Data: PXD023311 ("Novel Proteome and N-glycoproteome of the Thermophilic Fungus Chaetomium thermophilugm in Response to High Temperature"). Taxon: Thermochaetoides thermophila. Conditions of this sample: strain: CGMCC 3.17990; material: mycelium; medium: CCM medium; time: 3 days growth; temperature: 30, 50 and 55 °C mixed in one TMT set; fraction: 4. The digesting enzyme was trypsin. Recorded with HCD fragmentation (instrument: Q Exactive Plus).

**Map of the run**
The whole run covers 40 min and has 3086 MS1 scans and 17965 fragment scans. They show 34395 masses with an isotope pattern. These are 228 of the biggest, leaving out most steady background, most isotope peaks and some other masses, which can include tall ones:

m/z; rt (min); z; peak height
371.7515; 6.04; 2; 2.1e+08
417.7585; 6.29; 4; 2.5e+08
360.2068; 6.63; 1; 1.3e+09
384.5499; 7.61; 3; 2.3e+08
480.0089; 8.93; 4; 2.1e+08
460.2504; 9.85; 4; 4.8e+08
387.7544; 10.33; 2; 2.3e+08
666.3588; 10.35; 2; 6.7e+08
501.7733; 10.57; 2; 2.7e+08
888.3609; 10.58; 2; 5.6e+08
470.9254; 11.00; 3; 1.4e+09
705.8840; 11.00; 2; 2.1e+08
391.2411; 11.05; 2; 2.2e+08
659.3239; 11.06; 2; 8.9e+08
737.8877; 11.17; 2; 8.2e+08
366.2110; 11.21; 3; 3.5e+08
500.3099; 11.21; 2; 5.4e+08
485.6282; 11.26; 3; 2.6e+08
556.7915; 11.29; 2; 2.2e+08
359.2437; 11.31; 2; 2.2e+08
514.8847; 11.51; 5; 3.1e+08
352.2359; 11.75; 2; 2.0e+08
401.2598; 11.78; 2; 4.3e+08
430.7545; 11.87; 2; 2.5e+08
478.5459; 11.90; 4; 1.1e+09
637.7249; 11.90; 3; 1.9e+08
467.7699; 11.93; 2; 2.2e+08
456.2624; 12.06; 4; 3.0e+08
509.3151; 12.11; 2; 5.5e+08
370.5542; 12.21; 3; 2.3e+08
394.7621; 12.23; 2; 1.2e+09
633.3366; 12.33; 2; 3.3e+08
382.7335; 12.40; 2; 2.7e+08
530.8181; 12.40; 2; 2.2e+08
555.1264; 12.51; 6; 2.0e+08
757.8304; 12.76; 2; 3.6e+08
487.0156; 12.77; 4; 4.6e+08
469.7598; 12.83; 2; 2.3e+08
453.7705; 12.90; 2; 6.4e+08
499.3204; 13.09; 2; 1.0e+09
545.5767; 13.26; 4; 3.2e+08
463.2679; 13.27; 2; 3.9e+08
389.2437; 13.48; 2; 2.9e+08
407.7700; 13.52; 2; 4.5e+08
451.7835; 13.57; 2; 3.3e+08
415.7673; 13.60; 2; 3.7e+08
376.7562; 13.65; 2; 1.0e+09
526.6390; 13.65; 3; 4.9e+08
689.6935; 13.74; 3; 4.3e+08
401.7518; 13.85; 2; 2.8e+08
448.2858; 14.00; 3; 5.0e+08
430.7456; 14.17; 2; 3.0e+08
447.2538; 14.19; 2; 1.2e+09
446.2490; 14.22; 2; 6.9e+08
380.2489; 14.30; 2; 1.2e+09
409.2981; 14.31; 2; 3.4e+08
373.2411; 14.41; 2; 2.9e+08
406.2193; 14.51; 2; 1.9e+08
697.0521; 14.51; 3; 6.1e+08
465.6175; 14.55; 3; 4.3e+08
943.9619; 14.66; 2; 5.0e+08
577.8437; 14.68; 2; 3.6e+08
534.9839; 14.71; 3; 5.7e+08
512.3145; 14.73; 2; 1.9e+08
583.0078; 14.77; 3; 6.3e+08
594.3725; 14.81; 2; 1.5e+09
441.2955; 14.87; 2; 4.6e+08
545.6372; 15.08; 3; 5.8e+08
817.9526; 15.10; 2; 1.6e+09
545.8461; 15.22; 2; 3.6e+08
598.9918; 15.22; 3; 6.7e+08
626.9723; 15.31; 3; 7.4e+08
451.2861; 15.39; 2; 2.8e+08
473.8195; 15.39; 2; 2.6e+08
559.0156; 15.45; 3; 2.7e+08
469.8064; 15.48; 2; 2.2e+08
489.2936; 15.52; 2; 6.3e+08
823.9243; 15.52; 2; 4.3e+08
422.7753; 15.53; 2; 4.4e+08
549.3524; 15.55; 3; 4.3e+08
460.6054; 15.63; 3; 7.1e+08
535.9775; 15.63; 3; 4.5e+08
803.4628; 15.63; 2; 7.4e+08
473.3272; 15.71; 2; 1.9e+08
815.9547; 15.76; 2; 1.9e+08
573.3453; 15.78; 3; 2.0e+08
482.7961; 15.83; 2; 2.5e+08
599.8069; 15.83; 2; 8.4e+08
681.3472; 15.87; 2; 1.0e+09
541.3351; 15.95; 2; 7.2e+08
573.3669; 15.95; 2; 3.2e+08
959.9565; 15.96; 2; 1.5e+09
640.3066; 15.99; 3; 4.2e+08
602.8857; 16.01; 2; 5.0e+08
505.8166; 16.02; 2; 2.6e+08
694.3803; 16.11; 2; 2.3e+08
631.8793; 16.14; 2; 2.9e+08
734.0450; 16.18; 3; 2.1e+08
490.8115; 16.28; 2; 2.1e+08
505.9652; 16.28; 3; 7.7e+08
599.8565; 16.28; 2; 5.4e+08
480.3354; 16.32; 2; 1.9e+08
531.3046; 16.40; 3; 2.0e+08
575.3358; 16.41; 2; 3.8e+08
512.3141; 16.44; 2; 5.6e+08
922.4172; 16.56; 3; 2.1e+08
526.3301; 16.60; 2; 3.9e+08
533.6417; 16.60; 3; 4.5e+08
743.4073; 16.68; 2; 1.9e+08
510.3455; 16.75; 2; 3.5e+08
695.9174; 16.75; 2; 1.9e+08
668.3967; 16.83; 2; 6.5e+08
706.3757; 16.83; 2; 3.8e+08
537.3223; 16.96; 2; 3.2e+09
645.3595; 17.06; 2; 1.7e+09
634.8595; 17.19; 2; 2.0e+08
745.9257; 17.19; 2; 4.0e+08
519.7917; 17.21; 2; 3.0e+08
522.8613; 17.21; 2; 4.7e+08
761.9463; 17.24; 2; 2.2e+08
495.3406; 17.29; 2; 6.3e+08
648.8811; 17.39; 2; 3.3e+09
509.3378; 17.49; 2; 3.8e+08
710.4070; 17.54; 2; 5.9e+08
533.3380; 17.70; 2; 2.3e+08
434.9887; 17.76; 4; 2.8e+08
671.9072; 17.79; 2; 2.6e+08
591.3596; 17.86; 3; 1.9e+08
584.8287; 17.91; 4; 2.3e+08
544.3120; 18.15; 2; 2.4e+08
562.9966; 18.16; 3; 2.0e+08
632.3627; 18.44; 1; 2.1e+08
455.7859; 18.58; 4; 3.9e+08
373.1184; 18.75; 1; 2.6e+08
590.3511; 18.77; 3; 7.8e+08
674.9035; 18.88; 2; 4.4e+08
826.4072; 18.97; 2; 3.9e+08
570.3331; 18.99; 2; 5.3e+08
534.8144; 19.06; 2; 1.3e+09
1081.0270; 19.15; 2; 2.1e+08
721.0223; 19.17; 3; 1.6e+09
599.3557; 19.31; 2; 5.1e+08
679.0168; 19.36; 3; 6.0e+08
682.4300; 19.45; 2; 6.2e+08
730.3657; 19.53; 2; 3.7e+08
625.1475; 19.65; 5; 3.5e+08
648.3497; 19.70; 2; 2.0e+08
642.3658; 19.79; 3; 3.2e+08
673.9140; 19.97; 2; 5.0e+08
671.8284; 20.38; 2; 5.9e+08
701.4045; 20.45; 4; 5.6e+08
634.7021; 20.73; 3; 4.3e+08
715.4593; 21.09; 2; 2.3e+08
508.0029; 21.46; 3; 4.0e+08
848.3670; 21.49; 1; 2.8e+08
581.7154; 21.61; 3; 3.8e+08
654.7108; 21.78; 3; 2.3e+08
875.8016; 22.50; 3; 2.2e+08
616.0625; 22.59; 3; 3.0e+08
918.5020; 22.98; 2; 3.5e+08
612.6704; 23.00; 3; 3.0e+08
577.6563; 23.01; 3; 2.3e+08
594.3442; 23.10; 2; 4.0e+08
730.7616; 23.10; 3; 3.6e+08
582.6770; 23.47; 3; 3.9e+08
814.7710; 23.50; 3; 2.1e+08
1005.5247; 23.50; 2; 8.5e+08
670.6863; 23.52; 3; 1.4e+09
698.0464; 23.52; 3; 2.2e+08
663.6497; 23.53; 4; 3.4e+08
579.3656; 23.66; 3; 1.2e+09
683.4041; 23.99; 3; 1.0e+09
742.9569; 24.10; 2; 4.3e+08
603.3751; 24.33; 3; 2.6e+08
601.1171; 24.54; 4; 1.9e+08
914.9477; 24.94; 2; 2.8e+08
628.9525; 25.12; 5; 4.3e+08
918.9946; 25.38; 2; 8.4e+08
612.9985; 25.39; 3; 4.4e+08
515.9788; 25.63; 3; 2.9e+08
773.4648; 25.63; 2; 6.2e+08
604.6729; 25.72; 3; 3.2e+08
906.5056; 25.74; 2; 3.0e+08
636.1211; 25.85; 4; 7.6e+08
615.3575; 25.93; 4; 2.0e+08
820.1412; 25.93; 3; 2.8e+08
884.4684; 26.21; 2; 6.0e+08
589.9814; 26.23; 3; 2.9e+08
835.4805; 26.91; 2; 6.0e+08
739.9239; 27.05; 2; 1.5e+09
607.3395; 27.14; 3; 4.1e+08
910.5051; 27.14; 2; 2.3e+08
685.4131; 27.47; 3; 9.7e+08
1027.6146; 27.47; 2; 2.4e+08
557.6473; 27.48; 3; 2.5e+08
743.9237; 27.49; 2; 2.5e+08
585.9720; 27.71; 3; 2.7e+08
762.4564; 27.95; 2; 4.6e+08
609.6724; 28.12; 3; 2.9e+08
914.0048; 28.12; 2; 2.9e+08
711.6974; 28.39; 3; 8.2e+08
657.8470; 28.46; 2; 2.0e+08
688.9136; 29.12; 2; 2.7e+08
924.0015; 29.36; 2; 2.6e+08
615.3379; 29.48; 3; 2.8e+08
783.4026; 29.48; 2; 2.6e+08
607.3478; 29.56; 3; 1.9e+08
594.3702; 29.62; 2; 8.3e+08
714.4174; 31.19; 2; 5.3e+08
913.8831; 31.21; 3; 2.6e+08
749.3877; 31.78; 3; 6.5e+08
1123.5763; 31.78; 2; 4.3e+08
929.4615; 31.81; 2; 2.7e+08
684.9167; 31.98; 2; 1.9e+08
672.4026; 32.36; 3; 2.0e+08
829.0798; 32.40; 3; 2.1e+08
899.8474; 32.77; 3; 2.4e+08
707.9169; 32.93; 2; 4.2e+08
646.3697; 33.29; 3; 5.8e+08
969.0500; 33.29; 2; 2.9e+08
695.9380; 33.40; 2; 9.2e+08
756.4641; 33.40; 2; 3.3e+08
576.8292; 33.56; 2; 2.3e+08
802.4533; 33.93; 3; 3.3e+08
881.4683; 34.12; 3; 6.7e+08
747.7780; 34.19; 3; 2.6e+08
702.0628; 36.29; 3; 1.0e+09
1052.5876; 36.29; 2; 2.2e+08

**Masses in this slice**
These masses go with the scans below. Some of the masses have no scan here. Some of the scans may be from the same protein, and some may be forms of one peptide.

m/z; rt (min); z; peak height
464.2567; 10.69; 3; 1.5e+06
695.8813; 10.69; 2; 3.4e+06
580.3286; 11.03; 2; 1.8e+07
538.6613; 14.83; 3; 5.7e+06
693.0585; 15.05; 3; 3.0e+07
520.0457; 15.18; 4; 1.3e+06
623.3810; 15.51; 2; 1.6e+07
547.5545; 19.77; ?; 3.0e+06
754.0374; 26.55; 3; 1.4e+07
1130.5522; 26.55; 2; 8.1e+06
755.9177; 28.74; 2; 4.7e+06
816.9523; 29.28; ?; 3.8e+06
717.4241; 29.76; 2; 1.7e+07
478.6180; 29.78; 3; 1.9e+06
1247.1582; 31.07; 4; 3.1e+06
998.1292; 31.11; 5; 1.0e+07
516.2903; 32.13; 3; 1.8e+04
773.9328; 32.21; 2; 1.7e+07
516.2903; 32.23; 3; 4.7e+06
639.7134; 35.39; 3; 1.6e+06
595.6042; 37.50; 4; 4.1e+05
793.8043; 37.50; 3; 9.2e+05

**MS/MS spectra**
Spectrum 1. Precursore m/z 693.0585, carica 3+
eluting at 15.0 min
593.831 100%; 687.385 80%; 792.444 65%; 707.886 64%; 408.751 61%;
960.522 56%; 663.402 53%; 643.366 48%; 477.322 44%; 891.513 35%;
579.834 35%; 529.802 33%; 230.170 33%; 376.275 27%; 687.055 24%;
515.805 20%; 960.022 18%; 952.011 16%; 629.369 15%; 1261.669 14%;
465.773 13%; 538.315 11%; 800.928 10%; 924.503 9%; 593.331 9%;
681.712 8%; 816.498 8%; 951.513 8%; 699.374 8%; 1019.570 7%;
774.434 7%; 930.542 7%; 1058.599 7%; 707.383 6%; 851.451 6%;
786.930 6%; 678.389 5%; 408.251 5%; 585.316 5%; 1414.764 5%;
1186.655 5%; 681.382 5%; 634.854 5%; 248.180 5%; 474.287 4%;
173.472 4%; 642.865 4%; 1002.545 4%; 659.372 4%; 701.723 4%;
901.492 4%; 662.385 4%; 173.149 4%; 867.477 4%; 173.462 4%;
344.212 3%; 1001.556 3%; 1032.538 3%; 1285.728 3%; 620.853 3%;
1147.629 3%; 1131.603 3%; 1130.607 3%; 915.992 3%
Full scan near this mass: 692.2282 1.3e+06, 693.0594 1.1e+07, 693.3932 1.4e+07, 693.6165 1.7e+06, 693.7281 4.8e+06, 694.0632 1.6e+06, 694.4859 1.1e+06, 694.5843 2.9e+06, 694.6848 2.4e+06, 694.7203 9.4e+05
Interpreted peaks: [(376.275, "y1"), (477.322, "y2"), (663.402, "y3"), (792.444, "y4"), (891.513, "y5"), (1019.570, "y6"), (1147.629, "y7"), (1261.669, "y8"), (867.477, "y10^2"), (344.212, "b1"), (816.498, "b3"), (408.751, "b3^2"), (930.542, "b4"), (465.773, "b4^2"), (1058.599, "b5"), (529.802, "b5^2"), (1186.655, "b6"), (593.831, "b6^2"), (1285.728, "b7"), (643.366, "b7^2"), (1414.764, "b8"), (707.886, "b8^2"), (800.928, "b9^2"), (851.451, "b10^2"), (774.434, "y4-H2O"), (1001.556, "y6-H2O"), (1002.545, "y6-NH3"), (1130.607, "y7-NH3"), (585.316, "b6-NH3^2"), (634.854, "b7-NH3^2"), (699.374, "b8-NH3^2"), (687.055, "p-H2O^3"), (687.385, "p-NH3^3"), (230.170, "intact tag"), (1131.603, "y7-NH3 13C")]
Interpretation: [+229.1629]-NK[+229.1629]DNQQVEWTK[+229.1629] [0.99]
Source protein: Adenylyl cyclase-associated protein (CTHT_0034130, G0S645, Chaetomium thermophilum)

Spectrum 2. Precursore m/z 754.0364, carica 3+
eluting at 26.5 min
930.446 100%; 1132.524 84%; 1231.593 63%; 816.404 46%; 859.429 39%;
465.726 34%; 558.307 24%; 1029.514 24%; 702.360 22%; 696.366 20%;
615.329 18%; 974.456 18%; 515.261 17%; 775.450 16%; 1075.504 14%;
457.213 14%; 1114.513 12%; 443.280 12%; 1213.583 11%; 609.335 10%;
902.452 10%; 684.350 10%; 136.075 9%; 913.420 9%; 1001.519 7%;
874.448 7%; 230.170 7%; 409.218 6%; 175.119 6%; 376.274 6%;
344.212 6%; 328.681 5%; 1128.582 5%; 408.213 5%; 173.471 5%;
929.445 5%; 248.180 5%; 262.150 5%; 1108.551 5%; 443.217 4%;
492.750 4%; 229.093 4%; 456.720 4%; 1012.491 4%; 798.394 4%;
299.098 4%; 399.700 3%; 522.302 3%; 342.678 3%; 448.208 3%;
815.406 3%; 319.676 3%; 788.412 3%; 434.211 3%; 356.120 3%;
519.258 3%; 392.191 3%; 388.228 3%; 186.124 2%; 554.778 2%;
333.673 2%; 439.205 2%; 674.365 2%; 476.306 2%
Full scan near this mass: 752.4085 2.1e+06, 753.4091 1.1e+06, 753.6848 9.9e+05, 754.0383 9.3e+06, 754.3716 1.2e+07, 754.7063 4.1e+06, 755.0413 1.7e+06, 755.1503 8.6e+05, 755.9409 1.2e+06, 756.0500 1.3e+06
Interpreted peaks: [(175.119, "y1"), (262.150, "y2"), (409.218, "y3"), (522.302, "y4"), (609.335, "y5"), (696.366, "y6"), (859.429, "y7"), (974.456, "y8"), (1075.504, "y9"), (1132.524, "y10"), (1231.593, "y11"), (344.212, "b1"), (443.280, "b2"), (558.307, "b3"), (615.329, "b4"), (702.360, "b5"), (816.404, "b6"), (930.446, "b7"), (1029.514, "b8"), (1128.582, "b9"), (392.191, "y3-NH3"), (1114.513, "y10-H2O"), (1213.583, "y11-H2O"), (684.350, "b5-H2O"), (798.394, "b6-H2O"), (913.420, "b7-NH3"), (1012.491, "b8-NH3"), (674.365, "a5"), (788.412, "a6"), (902.452, "a7"), (1001.519, "a8"), (229.093, "int NN"), (136.075, "Y immonium"), (230.170, "intact tag")]
Interpretation: [+229.1629]-NVDGSNNVVGTDYSSLFSR [0.99]
Source protein: Uncharacterized protein (CTHT_0058120, G0SCR1, Chaetomium thermophilum)

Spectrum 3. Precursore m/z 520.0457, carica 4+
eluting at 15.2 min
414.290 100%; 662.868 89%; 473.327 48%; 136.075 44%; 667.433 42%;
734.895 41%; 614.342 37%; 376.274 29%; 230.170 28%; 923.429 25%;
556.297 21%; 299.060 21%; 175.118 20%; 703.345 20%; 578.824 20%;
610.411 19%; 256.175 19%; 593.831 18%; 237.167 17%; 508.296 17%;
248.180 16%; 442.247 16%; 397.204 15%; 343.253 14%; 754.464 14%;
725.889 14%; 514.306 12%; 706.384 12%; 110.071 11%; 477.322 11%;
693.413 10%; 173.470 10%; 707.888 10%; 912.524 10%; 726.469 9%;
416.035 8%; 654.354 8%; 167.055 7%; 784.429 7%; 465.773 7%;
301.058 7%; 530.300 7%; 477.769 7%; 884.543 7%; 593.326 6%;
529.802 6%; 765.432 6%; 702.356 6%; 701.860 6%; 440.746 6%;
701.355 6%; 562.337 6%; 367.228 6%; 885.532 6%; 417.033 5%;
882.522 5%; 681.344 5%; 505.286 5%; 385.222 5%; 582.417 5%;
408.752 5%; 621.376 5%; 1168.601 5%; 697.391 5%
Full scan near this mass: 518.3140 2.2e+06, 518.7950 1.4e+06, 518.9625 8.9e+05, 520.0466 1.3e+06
Same neutral mass as scan 1, at another charge and at about the same time. Shared peaks include that scan's b3^2, b4^2, b5^2, b6^2, b8^2, y1 and y2.
Interpreted peaks: [(376.274, "y1"), (477.322, "y2"), (408.752, "b3^2"), (465.773, "b4^2"), (529.802, "b5^2"), (593.831, "b6^2"), (707.888, "b8^2"), (912.524, "b4-H2O"), (230.170, "intact tag"), (530.300, "b5^2 13C")]
Interpretation: [+229.1629]-NK[+229.1629]DNQQVEWTK[+229.1629] [0.90]
Source protein: Adenylyl cyclase-associated protein (CTHT_0034130, G0S645, Chaetomium thermophilum)

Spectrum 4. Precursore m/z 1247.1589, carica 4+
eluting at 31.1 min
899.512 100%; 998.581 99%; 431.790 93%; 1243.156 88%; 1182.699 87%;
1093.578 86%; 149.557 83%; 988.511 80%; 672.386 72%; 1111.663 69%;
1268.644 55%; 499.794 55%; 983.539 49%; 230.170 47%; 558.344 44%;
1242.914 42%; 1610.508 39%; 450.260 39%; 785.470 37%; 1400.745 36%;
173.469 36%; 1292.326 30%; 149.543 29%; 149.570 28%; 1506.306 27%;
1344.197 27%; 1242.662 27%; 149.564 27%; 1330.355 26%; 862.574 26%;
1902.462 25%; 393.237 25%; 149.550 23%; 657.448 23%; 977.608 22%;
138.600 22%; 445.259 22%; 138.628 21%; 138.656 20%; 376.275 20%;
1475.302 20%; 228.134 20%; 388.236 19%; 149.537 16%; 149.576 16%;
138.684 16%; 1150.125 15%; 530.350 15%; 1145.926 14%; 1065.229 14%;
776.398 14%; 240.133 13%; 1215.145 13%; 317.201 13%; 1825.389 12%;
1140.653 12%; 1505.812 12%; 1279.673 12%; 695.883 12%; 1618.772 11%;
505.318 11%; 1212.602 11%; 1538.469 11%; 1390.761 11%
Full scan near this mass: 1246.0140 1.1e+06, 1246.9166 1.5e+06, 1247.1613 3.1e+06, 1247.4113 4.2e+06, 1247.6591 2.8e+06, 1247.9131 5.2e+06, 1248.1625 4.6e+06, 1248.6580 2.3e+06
Interpreted peaks: [(376.275, "y1"), (505.318, "y2"), (862.574, "y3"), (431.790, "y3^2"), (977.608, "y4"), (1390.761, "y7"), (695.883, "y7^2"), (988.511, "y12^2"), (1093.578, "y14^2"), (1150.125, "y15^2"), (983.539, "y18^3"), (1145.926, "y23^3"), (1902.462, "y27^2"), (1268.644, "y27^3"), (1292.326, "y28^3"), (317.201, "b1"), (388.236, "b2"), (445.259, "b3"), (558.344, "b4"), (672.386, "b5"), (785.470, "b6"), (899.512, "b7"), (998.581, "b8"), (1111.663, "b9"), (1182.699, "b10"), (1279.673, "b21^2"), (1344.197, "b22^2"), (1400.745, "b23^2"), (1505.812, "b25^2"), (530.350, "a4"), (1242.662, "p-H2O^4"), (228.134, "int IN"), (240.133, "int APA"), (230.170, "intact tag"), (1242.914, "p-H2O^4 13C"), (1243.156, "p-H2O^4 13C2"), (1506.306, "b25^2 13C")]
Interpretation: [+229.1629]-SAGINLNVIAPAAEGGEEDYK[+229.1629]EIPLPSQIC[+57.0215]SYYDK[+229.1629]EK[+229.1629] [0.99]
Source protein: Adenylyl cyclase-associated protein (CTHT_0034130, G0S645, Chaetomium thermophilum)

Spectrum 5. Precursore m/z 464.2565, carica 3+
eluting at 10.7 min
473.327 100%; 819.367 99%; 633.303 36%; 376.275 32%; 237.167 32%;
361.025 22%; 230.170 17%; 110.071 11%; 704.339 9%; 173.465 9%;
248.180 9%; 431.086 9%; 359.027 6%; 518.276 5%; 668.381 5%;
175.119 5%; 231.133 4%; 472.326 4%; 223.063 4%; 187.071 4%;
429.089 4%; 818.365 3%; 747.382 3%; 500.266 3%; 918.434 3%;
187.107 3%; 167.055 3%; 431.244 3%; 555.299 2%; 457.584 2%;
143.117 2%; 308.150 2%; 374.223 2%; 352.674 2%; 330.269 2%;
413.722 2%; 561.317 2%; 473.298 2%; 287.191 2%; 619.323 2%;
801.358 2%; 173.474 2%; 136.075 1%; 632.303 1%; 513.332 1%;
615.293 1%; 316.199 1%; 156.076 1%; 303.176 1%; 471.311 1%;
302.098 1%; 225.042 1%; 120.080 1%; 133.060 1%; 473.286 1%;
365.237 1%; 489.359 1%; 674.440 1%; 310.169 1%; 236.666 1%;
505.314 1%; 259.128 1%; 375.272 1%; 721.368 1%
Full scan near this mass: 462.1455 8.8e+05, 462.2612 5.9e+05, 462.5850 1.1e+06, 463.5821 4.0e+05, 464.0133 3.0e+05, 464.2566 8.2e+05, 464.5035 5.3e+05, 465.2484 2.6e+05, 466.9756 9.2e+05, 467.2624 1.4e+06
Interpreted peaks: [(376.275, "y1"), (473.327, "y2"), (237.167, "y2^2"), (287.191, "b1"), (374.223, "b2"), (431.244, "b3"), (518.276, "b4"), (633.303, "b5"), (704.339, "b6"), (819.367, "b7"), (918.434, "b8"), (500.266, "b4-H2O"), (615.293, "b5-H2O"), (801.358, "b7-H2O"), (187.071, "int DA"), (302.098, "int DAD"), (230.170, "intact tag")]
Interpretation: [+229.1629]-GSGSDADVPK[+229.1629] [0.99]
Source protein: Phosphotransferase (CTHT_0057190, G0SCG9, Chaetomium thermophilum)

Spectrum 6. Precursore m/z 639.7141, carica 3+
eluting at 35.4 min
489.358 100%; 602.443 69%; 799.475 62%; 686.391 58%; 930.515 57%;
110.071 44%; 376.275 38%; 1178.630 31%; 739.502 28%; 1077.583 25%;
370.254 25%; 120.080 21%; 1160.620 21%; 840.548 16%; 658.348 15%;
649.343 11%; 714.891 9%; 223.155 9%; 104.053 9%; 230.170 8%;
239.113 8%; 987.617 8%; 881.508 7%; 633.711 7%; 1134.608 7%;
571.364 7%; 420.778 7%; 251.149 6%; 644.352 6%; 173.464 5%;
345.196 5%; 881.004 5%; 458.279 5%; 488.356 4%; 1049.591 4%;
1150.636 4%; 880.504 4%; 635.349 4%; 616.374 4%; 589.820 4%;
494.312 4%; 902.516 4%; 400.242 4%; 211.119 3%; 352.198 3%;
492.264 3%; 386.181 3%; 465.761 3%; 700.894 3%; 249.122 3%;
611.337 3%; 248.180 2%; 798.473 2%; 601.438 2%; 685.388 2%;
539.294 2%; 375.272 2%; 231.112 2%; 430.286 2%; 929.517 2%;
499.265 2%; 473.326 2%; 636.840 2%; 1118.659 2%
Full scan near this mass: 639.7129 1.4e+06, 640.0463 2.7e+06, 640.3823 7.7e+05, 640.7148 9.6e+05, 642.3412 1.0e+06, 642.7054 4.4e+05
Interpreted peaks: [(376.275, "y1"), (489.358, "y2"), (602.443, "y3"), (739.502, "y4"), (370.254, "y4^2"), (840.548, "y5"), (420.778, "y5^2"), (987.617, "y6"), (494.312, "y6^2"), (1118.659, "y7"), (616.374, "y8^2"), (345.196, "b1"), (458.279, "b2"), (571.364, "b3"), (686.391, "b4"), (799.475, "b5"), (930.515, "b6"), (1077.583, "b7"), (1178.630, "b8"), (658.348, "b9^2"), (714.891, "b10^2"), (1160.620, "b8-H2O"), (649.343, "b9-H2O^2"), (430.286, "a2"), (902.516, "a6"), (1049.591, "a7"), (1150.636, "a8"), (633.711, "p-H2O^3"), (211.119, "int TH-CO"), (223.155, "int HI-CO"), (231.112, "int FT-H2O"), (239.113, "int TH"), (249.122, "int FT"), (251.149, "int HI"), (352.198, "int THI"), (386.181, "int FTH"), (499.265, "int FTHI"), (104.053, "M immonium"), (110.071, "H immonium"), (120.080, "F immonium"), (230.170, "intact tag")]
Interpretation: [+229.1629]-DLIDLMFTHIIK[+229.1629] [0.99]
Source protein: Nitrogen permease regulator 3 (CTHT_0009910, G0S0G2, Chaetomium thermophilum)

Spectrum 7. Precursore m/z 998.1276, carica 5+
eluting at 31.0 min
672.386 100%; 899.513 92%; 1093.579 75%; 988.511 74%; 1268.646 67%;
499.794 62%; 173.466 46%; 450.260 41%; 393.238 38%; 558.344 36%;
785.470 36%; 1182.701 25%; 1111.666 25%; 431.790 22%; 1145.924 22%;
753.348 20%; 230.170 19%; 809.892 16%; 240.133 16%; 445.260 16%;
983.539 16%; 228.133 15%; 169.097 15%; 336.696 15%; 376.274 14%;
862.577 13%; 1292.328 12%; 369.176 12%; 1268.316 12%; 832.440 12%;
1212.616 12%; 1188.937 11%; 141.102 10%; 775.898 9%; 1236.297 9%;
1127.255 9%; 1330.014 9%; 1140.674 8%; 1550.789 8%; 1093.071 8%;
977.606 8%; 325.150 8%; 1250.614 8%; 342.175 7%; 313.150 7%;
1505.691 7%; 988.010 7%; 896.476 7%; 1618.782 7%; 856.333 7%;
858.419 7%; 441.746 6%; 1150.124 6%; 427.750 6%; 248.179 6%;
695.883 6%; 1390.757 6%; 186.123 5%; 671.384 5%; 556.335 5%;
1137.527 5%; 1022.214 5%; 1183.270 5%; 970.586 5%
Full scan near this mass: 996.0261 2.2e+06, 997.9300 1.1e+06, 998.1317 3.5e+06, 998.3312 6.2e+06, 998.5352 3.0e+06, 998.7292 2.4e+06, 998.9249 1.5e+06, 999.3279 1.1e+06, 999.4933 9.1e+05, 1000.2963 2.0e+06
Interpreted peaks: [(376.274, "y1"), (862.577, "y3"), (431.790, "y3^2"), (977.606, "y4"), (1140.674, "y5"), (1390.757, "y7"), (695.883, "y7^2"), (1550.789, "y8"), (775.898, "y8^2"), (832.440, "y9^2"), (896.476, "y10^2"), (988.511, "y12^2"), (1093.579, "y14^2"), (1150.124, "y15^2"), (983.539, "y18^3"), (1145.924, "y23^3"), (1188.937, "y24^3"), (1212.616, "y25^3"), (1236.297, "y26^3"), (1268.646, "y27^3"), (1292.328, "y28^3"), (1330.014, "y29^3"), (445.260, "b3"), (558.344, "b4"), (672.386, "b5"), (785.470, "b6"), (899.513, "b7"), (1111.666, "b9"), (1182.701, "b10"), (141.102, "int AP-CO"), (169.097, "int AP"), (228.133, "int IN"), (240.133, "int APA"), (313.150, "int PSQ"), (342.175, "int NLN"), (369.176, "int PAAE"), (230.170, "intact tag")]
Interpretation: [+229.1629]-SAGINLNVIAPAAEGGEEDYK[+229.1629]EIPLPSQIC[+57.0215]SYYDK[+229.1629]EK[+229.1629] as its M+1 isotope [0.99]
Source protein: Adenylyl cyclase-associated protein (CTHT_0034130, G0S645, Chaetomium thermophilum)

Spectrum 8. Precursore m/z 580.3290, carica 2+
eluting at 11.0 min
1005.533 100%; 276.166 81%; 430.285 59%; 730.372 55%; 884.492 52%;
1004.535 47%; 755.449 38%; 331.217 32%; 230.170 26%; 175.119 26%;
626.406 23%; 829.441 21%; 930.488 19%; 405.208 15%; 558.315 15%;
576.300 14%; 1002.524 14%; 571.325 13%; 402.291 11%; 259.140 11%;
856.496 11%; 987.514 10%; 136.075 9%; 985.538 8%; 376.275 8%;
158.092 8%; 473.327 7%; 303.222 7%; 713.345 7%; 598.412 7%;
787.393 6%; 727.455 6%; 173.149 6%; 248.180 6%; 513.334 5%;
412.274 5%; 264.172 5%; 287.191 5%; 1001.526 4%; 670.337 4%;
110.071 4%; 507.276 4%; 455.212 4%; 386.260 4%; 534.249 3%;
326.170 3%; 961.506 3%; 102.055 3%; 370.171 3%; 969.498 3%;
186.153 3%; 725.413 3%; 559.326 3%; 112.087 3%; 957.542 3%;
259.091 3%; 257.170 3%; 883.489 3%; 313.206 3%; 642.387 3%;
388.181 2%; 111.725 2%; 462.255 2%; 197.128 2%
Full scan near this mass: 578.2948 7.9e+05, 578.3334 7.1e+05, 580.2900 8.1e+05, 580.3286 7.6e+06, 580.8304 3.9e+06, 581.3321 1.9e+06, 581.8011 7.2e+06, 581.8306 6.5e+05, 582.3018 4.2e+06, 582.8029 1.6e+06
Interpreted peaks: [(175.119, "y1"), (276.166, "y2"), (405.208, "y3"), (534.249, "y4"), (730.372, "y6"), (829.441, "y7"), (331.217, "b1"), (430.285, "b2"), (626.406, "b4"), (755.449, "b5"), (884.492, "b6"), (985.538, "b7"), (158.092, "y1-NH3"), (259.140, "y2-NH3"), (388.181, "y3-NH3"), (713.345, "y6-NH3"), (412.274, "b2-H2O"), (303.222, "a1"), (402.291, "a2"), (598.412, "a4"), (727.455, "a5"), (856.496, "a6"), (957.542, "a7"), (571.325, "p-H2O^2"), (197.128, "int VP"), (259.091, "int EE"), (326.170, "int PVE"), (455.212, "int PVEE"), (102.055, "E immonium"), (112.087, "R-NH3 immonium"), (230.170, "intact tag")]
Interpretation: [+229.1629]-TVPVEETR [0.99]
Source protein: Gaba permease-like protein (CTHT_0007810, G0RYT3, Chaetomium thermophilum)

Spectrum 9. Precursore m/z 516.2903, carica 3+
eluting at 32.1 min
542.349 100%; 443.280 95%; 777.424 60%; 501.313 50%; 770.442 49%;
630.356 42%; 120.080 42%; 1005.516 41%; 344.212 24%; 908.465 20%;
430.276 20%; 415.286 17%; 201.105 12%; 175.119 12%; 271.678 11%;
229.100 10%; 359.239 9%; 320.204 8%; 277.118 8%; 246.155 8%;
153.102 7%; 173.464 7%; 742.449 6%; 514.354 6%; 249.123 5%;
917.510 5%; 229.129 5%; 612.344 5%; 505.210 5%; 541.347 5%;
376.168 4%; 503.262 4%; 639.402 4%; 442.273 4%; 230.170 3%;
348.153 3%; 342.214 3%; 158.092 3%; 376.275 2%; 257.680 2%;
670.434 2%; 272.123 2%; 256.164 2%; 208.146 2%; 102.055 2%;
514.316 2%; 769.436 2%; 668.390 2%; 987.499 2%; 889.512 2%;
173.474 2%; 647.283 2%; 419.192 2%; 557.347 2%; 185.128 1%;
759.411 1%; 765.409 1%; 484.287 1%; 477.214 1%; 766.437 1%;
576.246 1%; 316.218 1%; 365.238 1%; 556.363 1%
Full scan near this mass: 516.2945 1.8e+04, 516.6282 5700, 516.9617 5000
Interpreted peaks: [(175.119, "y1"), (246.155, "y2"), (359.239, "y3"), (430.276, "y4"), (501.313, "y5"), (630.356, "y6"), (777.424, "y7"), (908.465, "y8"), (1005.516, "y9"), (503.262, "y9^2"), (344.212, "b1"), (443.280, "b2"), (542.349, "b3"), (639.402, "b4"), (770.442, "b5"), (917.510, "b6"), (158.092, "y1-NH3"), (229.129, "y2-NH3"), (342.214, "y3-NH3"), (484.287, "y5-NH3"), (612.344, "y6-H2O"), (759.411, "y7-H2O"), (987.499, "y9-H2O"), (316.218, "a1"), (415.286, "a2"), (514.354, "a3"), (742.449, "a5"), (889.512, "a6"), (185.128, "int AL"), (201.105, "int PM-CO"), (229.100, "int PM"), (249.123, "int FE-CO"), (256.164, "int AAL"), (272.123, "int EAA"), (277.118, "int FE"), (348.153, "int FEA"), (376.168, "int PMF"), (419.192, "int FEAA"), (505.210, "int PMFE"), (576.246, "int PMFEA"), (647.283, "int PMFEAA"), (102.055, "E immonium"), (120.080, "F immonium"), (230.170, "intact tag")]
Interpretation: [+229.1629]-NVVPMFEAALAR [0.99]
Source protein: Phosphotransferase (CTHT_0057190, G0SCG9, Chaetomium thermophilum)

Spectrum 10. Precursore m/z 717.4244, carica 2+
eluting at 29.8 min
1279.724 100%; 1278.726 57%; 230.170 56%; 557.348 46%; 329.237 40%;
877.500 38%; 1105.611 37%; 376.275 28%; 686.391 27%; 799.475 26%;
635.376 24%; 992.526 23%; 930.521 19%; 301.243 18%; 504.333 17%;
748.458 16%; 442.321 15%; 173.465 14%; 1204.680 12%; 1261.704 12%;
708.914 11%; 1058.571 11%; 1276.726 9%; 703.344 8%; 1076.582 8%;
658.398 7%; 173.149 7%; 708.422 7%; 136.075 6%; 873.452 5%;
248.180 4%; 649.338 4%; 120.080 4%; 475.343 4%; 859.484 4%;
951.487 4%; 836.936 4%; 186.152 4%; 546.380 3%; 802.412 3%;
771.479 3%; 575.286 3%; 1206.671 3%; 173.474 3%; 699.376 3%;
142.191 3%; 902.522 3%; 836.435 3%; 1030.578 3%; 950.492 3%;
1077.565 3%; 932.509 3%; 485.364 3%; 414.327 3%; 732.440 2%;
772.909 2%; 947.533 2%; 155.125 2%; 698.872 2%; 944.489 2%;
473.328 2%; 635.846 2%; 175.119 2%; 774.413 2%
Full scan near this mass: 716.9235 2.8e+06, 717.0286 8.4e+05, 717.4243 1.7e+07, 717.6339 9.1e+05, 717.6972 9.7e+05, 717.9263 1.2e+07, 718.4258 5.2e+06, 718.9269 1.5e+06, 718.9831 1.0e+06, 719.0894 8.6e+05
Interpreted peaks: [(376.275, "y1"), (504.333, "y2"), (635.376, "y3"), (748.458, "y4"), (877.500, "y5"), (992.526, "y6"), (1105.611, "y7"), (329.237, "b1"), (442.321, "b2"), (557.348, "b3"), (686.391, "b4"), (799.475, "b5"), (930.521, "b6"), (1058.571, "b7"), (859.484, "y5-H2O"), (301.243, "a1"), (414.327, "a2"), (658.398, "a4"), (771.479, "a5"), (902.522, "a6"), (1030.578, "a7"), (708.422, "p-H2O^2"), (708.914, "p-NH3^2"), (230.170, "intact tag")]
Interpretation: [+229.1629]-VLDELMQK[+229.1629] [0.99]
Source protein: Elongation factor 3 (CTHT_0030910, G0S468, Chaetomium thermophilum)

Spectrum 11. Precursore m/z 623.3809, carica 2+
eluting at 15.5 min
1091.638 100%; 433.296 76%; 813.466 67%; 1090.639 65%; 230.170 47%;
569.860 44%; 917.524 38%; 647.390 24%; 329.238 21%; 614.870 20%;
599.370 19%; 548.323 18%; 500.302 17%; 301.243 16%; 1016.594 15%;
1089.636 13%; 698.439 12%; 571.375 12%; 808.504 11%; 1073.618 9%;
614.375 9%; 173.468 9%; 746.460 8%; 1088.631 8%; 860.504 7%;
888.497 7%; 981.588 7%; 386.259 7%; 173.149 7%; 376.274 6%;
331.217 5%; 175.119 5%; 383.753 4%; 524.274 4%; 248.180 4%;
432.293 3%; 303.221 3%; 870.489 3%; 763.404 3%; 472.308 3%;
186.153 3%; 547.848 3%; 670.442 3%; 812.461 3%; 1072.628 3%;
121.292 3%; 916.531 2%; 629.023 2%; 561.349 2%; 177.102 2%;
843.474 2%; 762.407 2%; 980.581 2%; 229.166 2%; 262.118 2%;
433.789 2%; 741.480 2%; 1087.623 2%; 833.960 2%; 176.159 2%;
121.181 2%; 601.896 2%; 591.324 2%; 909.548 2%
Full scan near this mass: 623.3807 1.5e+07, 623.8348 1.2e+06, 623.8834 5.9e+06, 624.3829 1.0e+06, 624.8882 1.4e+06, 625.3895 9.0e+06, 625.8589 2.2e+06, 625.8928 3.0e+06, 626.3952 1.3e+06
Interpreted peaks: [(376.274, "y1"), (433.296, "y2"), (548.323, "y3"), (647.390, "y4"), (746.460, "y5"), (860.504, "y6"), (917.524, "y7"), (329.238, "b1"), (386.259, "b2"), (500.302, "b3"), (599.370, "b4"), (698.439, "b5"), (813.466, "b6"), (870.489, "b7"), (843.474, "y6-NH3"), (301.243, "a1"), (472.308, "a3"), (571.375, "a4"), (670.442, "a5"), (614.375, "p-H2O^2"), (614.870, "p-NH3^2"), (230.170, "intact tag")]
Interpretation: [+229.1629]-VGNVVDGK[+229.1629] [0.99]
Source protein: Elongation factor 3 (CTHT_0030910, G0S468, Chaetomium thermophilum)

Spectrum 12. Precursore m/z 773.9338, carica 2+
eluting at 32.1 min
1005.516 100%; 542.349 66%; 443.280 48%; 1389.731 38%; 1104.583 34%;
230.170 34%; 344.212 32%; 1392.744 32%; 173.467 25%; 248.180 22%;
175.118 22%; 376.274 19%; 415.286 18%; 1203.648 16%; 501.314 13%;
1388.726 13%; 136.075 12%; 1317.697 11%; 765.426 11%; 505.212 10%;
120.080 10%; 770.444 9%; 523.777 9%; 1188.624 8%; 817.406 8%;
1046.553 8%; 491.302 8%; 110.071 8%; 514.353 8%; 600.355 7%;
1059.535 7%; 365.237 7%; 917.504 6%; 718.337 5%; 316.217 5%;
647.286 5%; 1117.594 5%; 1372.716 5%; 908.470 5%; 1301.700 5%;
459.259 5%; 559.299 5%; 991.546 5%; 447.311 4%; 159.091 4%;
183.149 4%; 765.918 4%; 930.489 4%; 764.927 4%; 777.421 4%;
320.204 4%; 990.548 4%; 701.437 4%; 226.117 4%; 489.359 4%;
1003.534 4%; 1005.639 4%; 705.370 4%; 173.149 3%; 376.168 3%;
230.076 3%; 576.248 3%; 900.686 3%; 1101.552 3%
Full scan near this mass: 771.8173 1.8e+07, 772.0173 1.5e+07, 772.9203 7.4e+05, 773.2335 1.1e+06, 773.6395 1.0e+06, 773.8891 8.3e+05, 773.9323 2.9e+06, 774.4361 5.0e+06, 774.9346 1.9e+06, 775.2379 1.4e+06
Same neutral mass as scan 9, in a different charge state and at about the same time. Recurring here: scan 9's b3, b5, b6, y1, y5, y7, y8 and y9.
Interpreted peaks: [(175.118, "y1"), (501.314, "y5"), (777.421, "y7"), (908.470, "y8"), (1005.516, "y9"), (1104.583, "y10"), (1203.648, "y11"), (344.212, "b1"), (443.280, "b2"), (542.349, "b3"), (770.444, "b5"), (917.504, "b6"), (1046.553, "b7"), (1117.594, "b8"), (1188.624, "b9"), (1301.700, "b10"), (316.217, "a1"), (415.286, "a2"), (514.353, "a3"), (764.927, "p-H2O^2"), (765.426, "p-NH3^2"), (376.168, "int PMF"), (505.212, "int PMFE"), (576.248, "int PMFEA"), (647.286, "int PMFEAA"), (120.080, "F immonium"), (230.170, "intact tag")]
Interpretation: [+229.1629]-NVVPMFEAALAR [0.99]
Source protein: Phosphotransferase (CTHT_0057190, G0SCG9, Chaetomium thermophilum)

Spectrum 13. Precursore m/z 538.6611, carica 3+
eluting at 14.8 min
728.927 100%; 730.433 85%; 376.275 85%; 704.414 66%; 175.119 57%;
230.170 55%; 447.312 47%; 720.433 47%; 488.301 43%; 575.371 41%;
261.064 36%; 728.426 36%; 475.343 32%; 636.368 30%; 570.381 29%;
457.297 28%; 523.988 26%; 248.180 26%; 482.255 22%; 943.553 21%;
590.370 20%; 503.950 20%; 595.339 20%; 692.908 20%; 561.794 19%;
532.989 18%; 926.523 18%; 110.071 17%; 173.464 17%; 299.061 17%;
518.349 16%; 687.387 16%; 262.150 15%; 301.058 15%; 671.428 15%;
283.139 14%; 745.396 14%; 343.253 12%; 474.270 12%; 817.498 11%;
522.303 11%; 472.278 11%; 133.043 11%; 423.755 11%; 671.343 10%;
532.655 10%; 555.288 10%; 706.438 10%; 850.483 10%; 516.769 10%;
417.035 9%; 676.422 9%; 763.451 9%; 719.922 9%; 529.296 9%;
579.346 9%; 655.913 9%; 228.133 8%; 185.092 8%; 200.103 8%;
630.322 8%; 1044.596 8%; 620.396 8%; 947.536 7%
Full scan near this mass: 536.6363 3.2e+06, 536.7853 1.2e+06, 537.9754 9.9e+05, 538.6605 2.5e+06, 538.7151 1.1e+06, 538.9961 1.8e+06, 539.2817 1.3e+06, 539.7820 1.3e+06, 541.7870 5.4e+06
Interpreted peaks: [(175.119, "y1"), (423.755, "y5^2"), (943.553, "y6"), (472.278, "y6^2"), (1044.596, "y7"), (579.346, "y8^2"), (636.368, "y9^2"), (343.253, "b1"), (457.297, "b2"), (570.381, "b3"), (671.428, "b4"), (620.396, "b7^2"), (655.913, "b8^2"), (720.433, "b9^2"), (926.523, "y6-NH3"), (532.655, "p-H2O^3"), (532.989, "p-NH3^3"), (230.170, "intact tag")]
Interpretation: [+229.1629]-LNITPNK[+229.1629]AER [0.98]
Source protein: Phosphotransferase (CTHT_0057190, G0SCG9, Chaetomium thermophilum)

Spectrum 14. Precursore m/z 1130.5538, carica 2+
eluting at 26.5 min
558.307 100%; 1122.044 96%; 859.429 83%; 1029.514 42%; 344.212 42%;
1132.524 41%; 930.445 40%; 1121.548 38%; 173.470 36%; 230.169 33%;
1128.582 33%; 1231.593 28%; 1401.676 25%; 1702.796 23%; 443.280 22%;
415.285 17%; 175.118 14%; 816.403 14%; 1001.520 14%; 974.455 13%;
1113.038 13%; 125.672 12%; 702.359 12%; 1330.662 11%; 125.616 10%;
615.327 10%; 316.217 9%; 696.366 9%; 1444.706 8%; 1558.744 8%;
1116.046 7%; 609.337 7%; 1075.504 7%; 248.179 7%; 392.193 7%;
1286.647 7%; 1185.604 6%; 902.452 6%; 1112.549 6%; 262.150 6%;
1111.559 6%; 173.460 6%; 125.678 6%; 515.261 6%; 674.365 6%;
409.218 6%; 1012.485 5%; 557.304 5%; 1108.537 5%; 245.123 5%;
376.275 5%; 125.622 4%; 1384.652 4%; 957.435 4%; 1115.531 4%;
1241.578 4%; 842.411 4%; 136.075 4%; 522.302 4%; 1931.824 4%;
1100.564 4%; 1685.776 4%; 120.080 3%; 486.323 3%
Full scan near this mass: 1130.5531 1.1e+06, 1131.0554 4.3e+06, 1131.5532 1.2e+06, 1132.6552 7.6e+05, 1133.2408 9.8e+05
Same neutral mass as scan 2, at another charge and at about the same time. Recurring here: that scan's y4, y5, y6, y7, y8, y9, y10 and y11.
Interpreted peaks: [(175.118, "y1"), (262.150, "y2"), (409.218, "y3"), (522.302, "y4"), (609.337, "y5"), (696.366, "y6"), (859.429, "y7"), (974.455, "y8"), (1075.504, "y9"), (1132.524, "y10"), (1231.593, "y11"), (1330.662, "y12"), (1444.706, "y13"), (1558.744, "y14"), (1702.796, "y16"), (344.212, "b1"), (443.280, "b2"), (558.307, "b3"), (615.327, "b4"), (702.359, "b5"), (816.403, "b6"), (930.445, "b7"), (1029.514, "b8"), (1128.582, "b9"), (1185.604, "b10"), (1286.647, "b11"), (1401.676, "b12"), (245.123, "y2-NH3"), (392.193, "y3-NH3"), (957.435, "y8-NH3"), (1685.776, "y16-NH3"), (1012.485, "b8-NH3"), (1111.559, "b9-NH3"), (1384.652, "b12-NH3"), (316.217, "a1"), (415.285, "a2"), (674.365, "a5"), (902.452, "a7"), (1001.520, "a8"), (1121.548, "p-H2O^2"), (1122.044, "p-NH3^2"), (120.080, "F immonium"), (136.075, "Y immonium"), (230.169, "intact tag")]
Interpretation: [+229.1629]-NVDGSNNVVGTDYSSLFSR [0.99]
Source protein: Uncharacterized protein (CTHT_0058120, G0SCR1, Chaetomium thermophilum)

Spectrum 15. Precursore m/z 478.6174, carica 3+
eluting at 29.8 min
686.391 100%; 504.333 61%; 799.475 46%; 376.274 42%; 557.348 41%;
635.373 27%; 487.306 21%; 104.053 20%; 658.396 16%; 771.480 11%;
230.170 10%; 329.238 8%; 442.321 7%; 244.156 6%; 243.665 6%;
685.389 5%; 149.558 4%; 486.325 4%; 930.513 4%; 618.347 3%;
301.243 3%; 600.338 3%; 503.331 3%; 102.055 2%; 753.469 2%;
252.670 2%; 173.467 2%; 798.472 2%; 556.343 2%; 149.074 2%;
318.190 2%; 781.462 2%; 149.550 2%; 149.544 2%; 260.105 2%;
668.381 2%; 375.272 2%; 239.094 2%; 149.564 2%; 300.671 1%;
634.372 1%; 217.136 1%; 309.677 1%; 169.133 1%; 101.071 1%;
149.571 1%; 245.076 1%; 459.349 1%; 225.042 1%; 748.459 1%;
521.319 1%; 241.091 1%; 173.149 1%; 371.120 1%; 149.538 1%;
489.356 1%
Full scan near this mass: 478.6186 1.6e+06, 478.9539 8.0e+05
The same neutral mass as scan 10, at another charge and at about the same time. Shared peaks include that scan's b3, b4, b5, b6, y1, y2, y3 and y4.
Interpreted peaks: [(376.274, "y1"), (504.333, "y2"), (252.670, "y2^2"), (635.373, "y3"), (318.190, "y3^2"), (748.459, "y4"), (329.238, "b1"), (442.321, "b2"), (557.348, "b3"), (686.391, "b4"), (799.475, "b5"), (930.513, "b6"), (486.325, "y2-H2O"), (487.306, "y2-NH3"), (244.156, "y2-NH3^2"), (618.347, "y3-NH3"), (309.677, "y3-NH3^2"), (668.381, "b4-H2O"), (781.462, "b5-H2O"), (301.243, "a1"), (658.396, "a4"), (771.480, "a5"), (245.076, "int DE"), (260.105, "int MQ"), (101.071, "Q immonium"), (102.055, "E immonium"), (104.053, "M immonium"), (230.170, "intact tag")]
Interpretation: [+229.1629]-VLDELMQK[+229.1629] [0.99]
Source protein: Elongation factor 3 (CTHT_0030910, G0S468, Chaetomium thermophilum)

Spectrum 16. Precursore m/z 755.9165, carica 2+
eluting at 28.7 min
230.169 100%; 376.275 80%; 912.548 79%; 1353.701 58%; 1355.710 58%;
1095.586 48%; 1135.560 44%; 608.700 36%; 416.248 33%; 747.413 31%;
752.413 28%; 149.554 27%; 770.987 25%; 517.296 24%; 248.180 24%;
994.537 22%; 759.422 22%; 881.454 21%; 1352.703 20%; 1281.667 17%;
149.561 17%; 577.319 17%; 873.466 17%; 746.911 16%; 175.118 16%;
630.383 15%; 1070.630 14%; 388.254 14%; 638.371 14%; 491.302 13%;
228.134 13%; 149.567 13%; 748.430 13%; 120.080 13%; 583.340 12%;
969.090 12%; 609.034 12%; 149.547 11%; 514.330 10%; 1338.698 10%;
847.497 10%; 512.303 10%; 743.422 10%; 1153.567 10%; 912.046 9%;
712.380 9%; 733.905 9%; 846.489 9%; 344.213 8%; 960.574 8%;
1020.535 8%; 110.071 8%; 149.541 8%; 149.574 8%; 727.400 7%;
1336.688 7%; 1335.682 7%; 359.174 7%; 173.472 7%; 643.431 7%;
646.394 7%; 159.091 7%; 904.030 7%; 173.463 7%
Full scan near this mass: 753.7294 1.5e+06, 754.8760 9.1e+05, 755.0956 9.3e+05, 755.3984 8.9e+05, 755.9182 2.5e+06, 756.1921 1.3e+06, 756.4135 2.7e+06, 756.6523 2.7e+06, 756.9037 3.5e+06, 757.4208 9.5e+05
Interpreted peaks: [(376.275, "y1"), (491.302, "y2"), (638.371, "y3"), (752.413, "y4"), (881.454, "y5"), (994.537, "y6"), (1095.586, "y7"), (416.248, "b1"), (517.296, "b2"), (630.383, "b3"), (759.422, "b4"), (873.466, "b5"), (1020.535, "b6"), (1135.560, "b7"), (388.254, "a1"), (746.911, "p-H2O^2"), (120.080, "F immonium"), (159.091, "W immonium"), (230.169, "intact tag")]
Interpretation: [+229.1629]-WTLENFDK[+229.1629] [0.99]
Source protein: Adenylyl cyclase-associated protein (CTHT_0034130, G0S645, Chaetomium thermophilum)

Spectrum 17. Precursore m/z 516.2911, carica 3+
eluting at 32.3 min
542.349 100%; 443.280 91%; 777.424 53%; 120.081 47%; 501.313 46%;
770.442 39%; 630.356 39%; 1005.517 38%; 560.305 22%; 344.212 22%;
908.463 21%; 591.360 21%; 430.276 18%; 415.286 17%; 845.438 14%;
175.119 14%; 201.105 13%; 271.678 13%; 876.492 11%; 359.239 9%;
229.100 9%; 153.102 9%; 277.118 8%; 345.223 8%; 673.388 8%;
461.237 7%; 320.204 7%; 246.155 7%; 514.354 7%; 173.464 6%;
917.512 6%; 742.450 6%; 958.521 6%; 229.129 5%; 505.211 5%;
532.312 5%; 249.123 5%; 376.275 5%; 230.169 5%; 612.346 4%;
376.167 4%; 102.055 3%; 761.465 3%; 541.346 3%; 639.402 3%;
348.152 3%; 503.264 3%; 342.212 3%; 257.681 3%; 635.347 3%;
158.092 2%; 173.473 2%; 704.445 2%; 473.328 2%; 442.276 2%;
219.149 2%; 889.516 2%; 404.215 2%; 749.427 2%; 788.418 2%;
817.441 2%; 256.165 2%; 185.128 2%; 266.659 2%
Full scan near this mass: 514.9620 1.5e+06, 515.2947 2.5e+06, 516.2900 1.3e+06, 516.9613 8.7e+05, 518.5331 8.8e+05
The same neutral mass as scan 12, in a different charge state and at about the same time. Recurring here: that scan's b3, b5, b6, y1, y5, y7, y8 and y9.
Interpreted peaks: [(175.119, "y1"), (246.155, "y2"), (359.239, "y3"), (430.276, "y4"), (501.313, "y5"), (630.356, "y6"), (777.424, "y7"), (908.463, "y8"), (1005.517, "y9"), (503.264, "y9^2"), (344.212, "b1"), (443.280, "b2"), (542.349, "b3"), (639.402, "b4"), (770.442, "b5"), (917.512, "b6"), (158.092, "y1-NH3"), (229.129, "y2-NH3"), (342.212, "y3-NH3"), (612.346, "y6-H2O"), (415.286, "a2"), (514.354, "a3"), (742.450, "a5"), (889.516, "a6"), (185.128, "int AL"), (201.105, "int PM-CO"), (229.100, "int PM"), (249.123, "int FE-CO"), (256.165, "int AAL"), (277.118, "int FE"), (348.152, "int FEA"), (376.167, "int PMF"), (505.211, "int PMFE"), (102.055, "E immonium"), (120.081, "F immonium"), (230.169, "intact tag")]
Interpretation: [+229.1629]-NVVPMFEAALAR [0.99]
Source protein: Phosphotransferase (CTHT_0057190, G0SCG9, Chaetomium thermophilum)

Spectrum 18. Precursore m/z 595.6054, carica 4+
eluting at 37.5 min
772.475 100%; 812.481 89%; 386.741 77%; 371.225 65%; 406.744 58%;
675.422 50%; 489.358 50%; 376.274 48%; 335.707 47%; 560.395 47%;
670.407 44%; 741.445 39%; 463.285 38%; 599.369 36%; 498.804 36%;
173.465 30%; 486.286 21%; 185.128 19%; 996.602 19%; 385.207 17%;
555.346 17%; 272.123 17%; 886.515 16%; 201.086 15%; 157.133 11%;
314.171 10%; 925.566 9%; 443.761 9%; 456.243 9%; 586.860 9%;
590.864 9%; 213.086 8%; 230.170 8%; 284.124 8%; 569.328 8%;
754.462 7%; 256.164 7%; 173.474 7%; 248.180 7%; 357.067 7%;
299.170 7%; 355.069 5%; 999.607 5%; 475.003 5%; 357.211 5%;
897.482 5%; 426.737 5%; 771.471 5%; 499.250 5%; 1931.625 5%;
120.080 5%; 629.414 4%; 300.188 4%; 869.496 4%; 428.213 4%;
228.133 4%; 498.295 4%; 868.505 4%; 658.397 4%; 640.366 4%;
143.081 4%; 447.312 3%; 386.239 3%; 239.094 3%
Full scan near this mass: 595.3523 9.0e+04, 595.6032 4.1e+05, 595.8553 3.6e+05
Interpreted peaks: [(376.274, "y1"), (489.358, "y2"), (560.395, "y3"), (675.422, "y4"), (772.475, "y5"), (386.741, "y5^2"), (886.515, "y6"), (443.761, "y6^2"), (999.607, "y7"), (486.286, "b3"), (599.369, "b4"), (670.407, "b5"), (741.445, "b6"), (812.481, "b7"), (925.566, "b8"), (996.602, "b9"), (658.397, "y4-NH3"), (869.496, "y6-NH3"), (143.081, "int AA"), (157.133, "int AI-CO"), (185.128, "int AI"), (201.086, "int AE"), (213.086, "int PN[+0.9840]"), (228.133, "int IN"), (256.164, "int AAI"), (272.123, "int AEA"), (284.124, "int PN[+0.9840]A"), (299.170, "int AIN"), (314.171, "int IAE"), (385.207, "int AIAE"), (428.213, "int EAIN"), (230.170, "intact tag")]
Interpretation: [+229.1629]-NAAIAAALAIAEAINPN[+0.9840]AIK[+229.1629] [0.99]
Source protein: Elongation factor 3 (CTHT_0030910, G0S468, Chaetomium thermophilum)

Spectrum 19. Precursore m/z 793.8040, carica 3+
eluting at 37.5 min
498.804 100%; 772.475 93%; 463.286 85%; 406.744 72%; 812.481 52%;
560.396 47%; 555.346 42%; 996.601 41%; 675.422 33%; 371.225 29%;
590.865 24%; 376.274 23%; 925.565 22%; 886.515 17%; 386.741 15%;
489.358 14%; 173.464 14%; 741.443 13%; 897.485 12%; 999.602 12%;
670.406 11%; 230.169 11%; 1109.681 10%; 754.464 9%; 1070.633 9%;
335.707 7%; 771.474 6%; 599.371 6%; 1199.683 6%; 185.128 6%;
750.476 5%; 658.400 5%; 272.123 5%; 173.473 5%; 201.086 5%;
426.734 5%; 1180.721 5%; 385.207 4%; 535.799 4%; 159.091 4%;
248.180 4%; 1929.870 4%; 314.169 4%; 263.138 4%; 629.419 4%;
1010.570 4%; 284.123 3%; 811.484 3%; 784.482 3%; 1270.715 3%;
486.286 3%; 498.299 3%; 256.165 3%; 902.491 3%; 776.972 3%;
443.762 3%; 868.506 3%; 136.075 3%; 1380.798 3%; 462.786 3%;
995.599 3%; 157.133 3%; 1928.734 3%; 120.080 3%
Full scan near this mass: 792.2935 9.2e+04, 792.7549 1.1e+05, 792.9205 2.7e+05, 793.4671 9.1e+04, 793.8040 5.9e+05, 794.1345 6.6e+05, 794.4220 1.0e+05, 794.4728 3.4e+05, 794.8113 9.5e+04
The same neutral mass as scan 18, at another charge and at about the same time. Shared peaks include scan 18's y2, y3, y4, y5, y5^2, y6, y6^2 and y7.
Interpreted peaks: [(376.274, "y1"), (489.358, "y2"), (560.396, "y3"), (675.422, "y4"), (772.475, "y5"), (386.741, "y5^2"), (886.515, "y6"), (443.762, "y6^2"), (999.602, "y7"), (1070.633, "y8"), (1199.683, "y9"), (1270.715, "y10"), (486.286, "b3"), (599.371, "b4"), (670.406, "b5"), (741.443, "b6"), (812.481, "b7"), (925.565, "b8"), (996.601, "b9"), (1109.681, "b10"), (1180.721, "b11"), (1380.798, "b13"), (658.400, "y4-NH3"), (784.482, "a7"), (157.133, "int AI-CO"), (185.128, "int AI"), (201.086, "int AE"), (256.165, "int AAI"), (272.123, "int AEA"), (284.123, "int PN[+0.9840]A"), (314.169, "int IAE"), (385.207, "int AIAE"), (230.169, "intact tag")]
Interpretation: [+229.1629]-NAAIAAALAIAEAINPN[+0.9840]AIK[+229.1629] [0.99]
Source protein: Elongation factor 3 (CTHT_0030910, G0S468, Chaetomium thermophilum)

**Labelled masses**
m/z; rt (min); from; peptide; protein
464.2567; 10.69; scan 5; [+229.1629]-GSGSDADVPK[+229.1629]; Phosphotransferase (G0SCG9)
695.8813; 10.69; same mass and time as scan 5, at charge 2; [+229.1629]-GSGSDADVPK[+229.1629]; Phosphotransferase (G0SCG9)
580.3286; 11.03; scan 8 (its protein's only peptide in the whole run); [+229.1629]-TVPVEETR; Gaba permease-like protein (G0RYT3) (rests on one peptide)
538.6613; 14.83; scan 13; [+229.1629]-LNITPNK[+229.1629]AER; Phosphotransferase (G0SCG9)
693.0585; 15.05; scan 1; [+229.1629]-NK[+229.1629]DNQQVEWTK[+229.1629]; Adenylyl cyclase-associated protein (G0S645)
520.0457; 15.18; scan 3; [+229.1629]-NK[+229.1629]DNQQVEWTK[+229.1629]; Adenylyl cyclase-associated protein (G0S645)
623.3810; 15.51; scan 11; [+229.1629]-VGNVVDGK[+229.1629]; Elongation factor 3 (G0S468)
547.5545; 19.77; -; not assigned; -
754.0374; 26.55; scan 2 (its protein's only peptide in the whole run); [+229.1629]-NVDGSNNVVGTDYSSLFSR; Uncharacterized protein (G0SCR1) (rests on one peptide)
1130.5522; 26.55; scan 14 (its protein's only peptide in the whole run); [+229.1629]-NVDGSNNVVGTDYSSLFSR; Uncharacterized protein (G0SCR1) (rests on one peptide)
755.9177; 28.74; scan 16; [+229.1629]-WTLENFDK[+229.1629]; Adenylyl cyclase-associated protein (G0S645)
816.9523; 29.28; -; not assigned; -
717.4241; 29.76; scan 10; [+229.1629]-VLDELMQK[+229.1629]; Elongation factor 3 (G0S468)
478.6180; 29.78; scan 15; [+229.1629]-VLDELMQK[+229.1629]; Elongation factor 3 (G0S468)
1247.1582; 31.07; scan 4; [+229.1629]-SAGINLNVIAPAAEGGEEDYK[+229.1629]EIPLPSQIC[+57.0215]SYYDK[+229.1629]EK[+229.1629]; Adenylyl cyclase-associated protein (G0S645)
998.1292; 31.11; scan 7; [+229.1629]-SAGINLNVIAPAAEGGEEDYK[+229.1629]EIPLPSQIC[+57.0215]SYYDK[+229.1629]EK[+229.1629] as its M+1 isotope; Adenylyl cyclase-associated protein (G0S645)
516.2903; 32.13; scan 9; [+229.1629]-NVVPMFEAALAR; Phosphotransferase (G0SCG9)
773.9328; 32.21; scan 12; [+229.1629]-NVVPMFEAALAR; Phosphotransferase (G0SCG9)
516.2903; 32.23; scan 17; [+229.1629]-NVVPMFEAALAR; Phosphotransferase (G0SCG9)
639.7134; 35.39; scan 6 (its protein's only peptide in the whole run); [+229.1629]-DLIDLMFTHIIK[+229.1629]; Nitrogen permease regulator 3 (G0S0G2) (rests on one peptide)
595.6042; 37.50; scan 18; [+229.1629]-NAAIAAALAIAEAINPN[+0.9840]AIK[+229.1629]; Elongation factor 3 (G0S468)
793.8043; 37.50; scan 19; [+229.1629]-NAAIAAALAIAEAINPN[+0.9840]AIK[+229.1629]; Elongation factor 3 (G0S468)

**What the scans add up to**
- Scans 1, 3, 4, 7 and 16: 3 peptides of Adenylyl cyclase-associated protein (CTHT_0034130, G0S645, Chaetomium thermophilum). These scans cover residues 217-227, 387-394 and 492-528 of its 540 residues.
- Scans 5, 9, 12, 13 and 17: 3 peptides of Phosphotransferase (CTHT_0057190, G0SCG9, Chaetomium thermophilum). These scans cover residues 14-23, 190-201 and 371-380 of its 494 residues.
- Scans 10, 11, 15, 18 and 19: 3 peptides of Elongation factor 3 (CTHT_0030910, G0S468, Chaetomium thermophilum). These scans cover residues 19-26, 121-140 and 333-340 of its 1062 residues.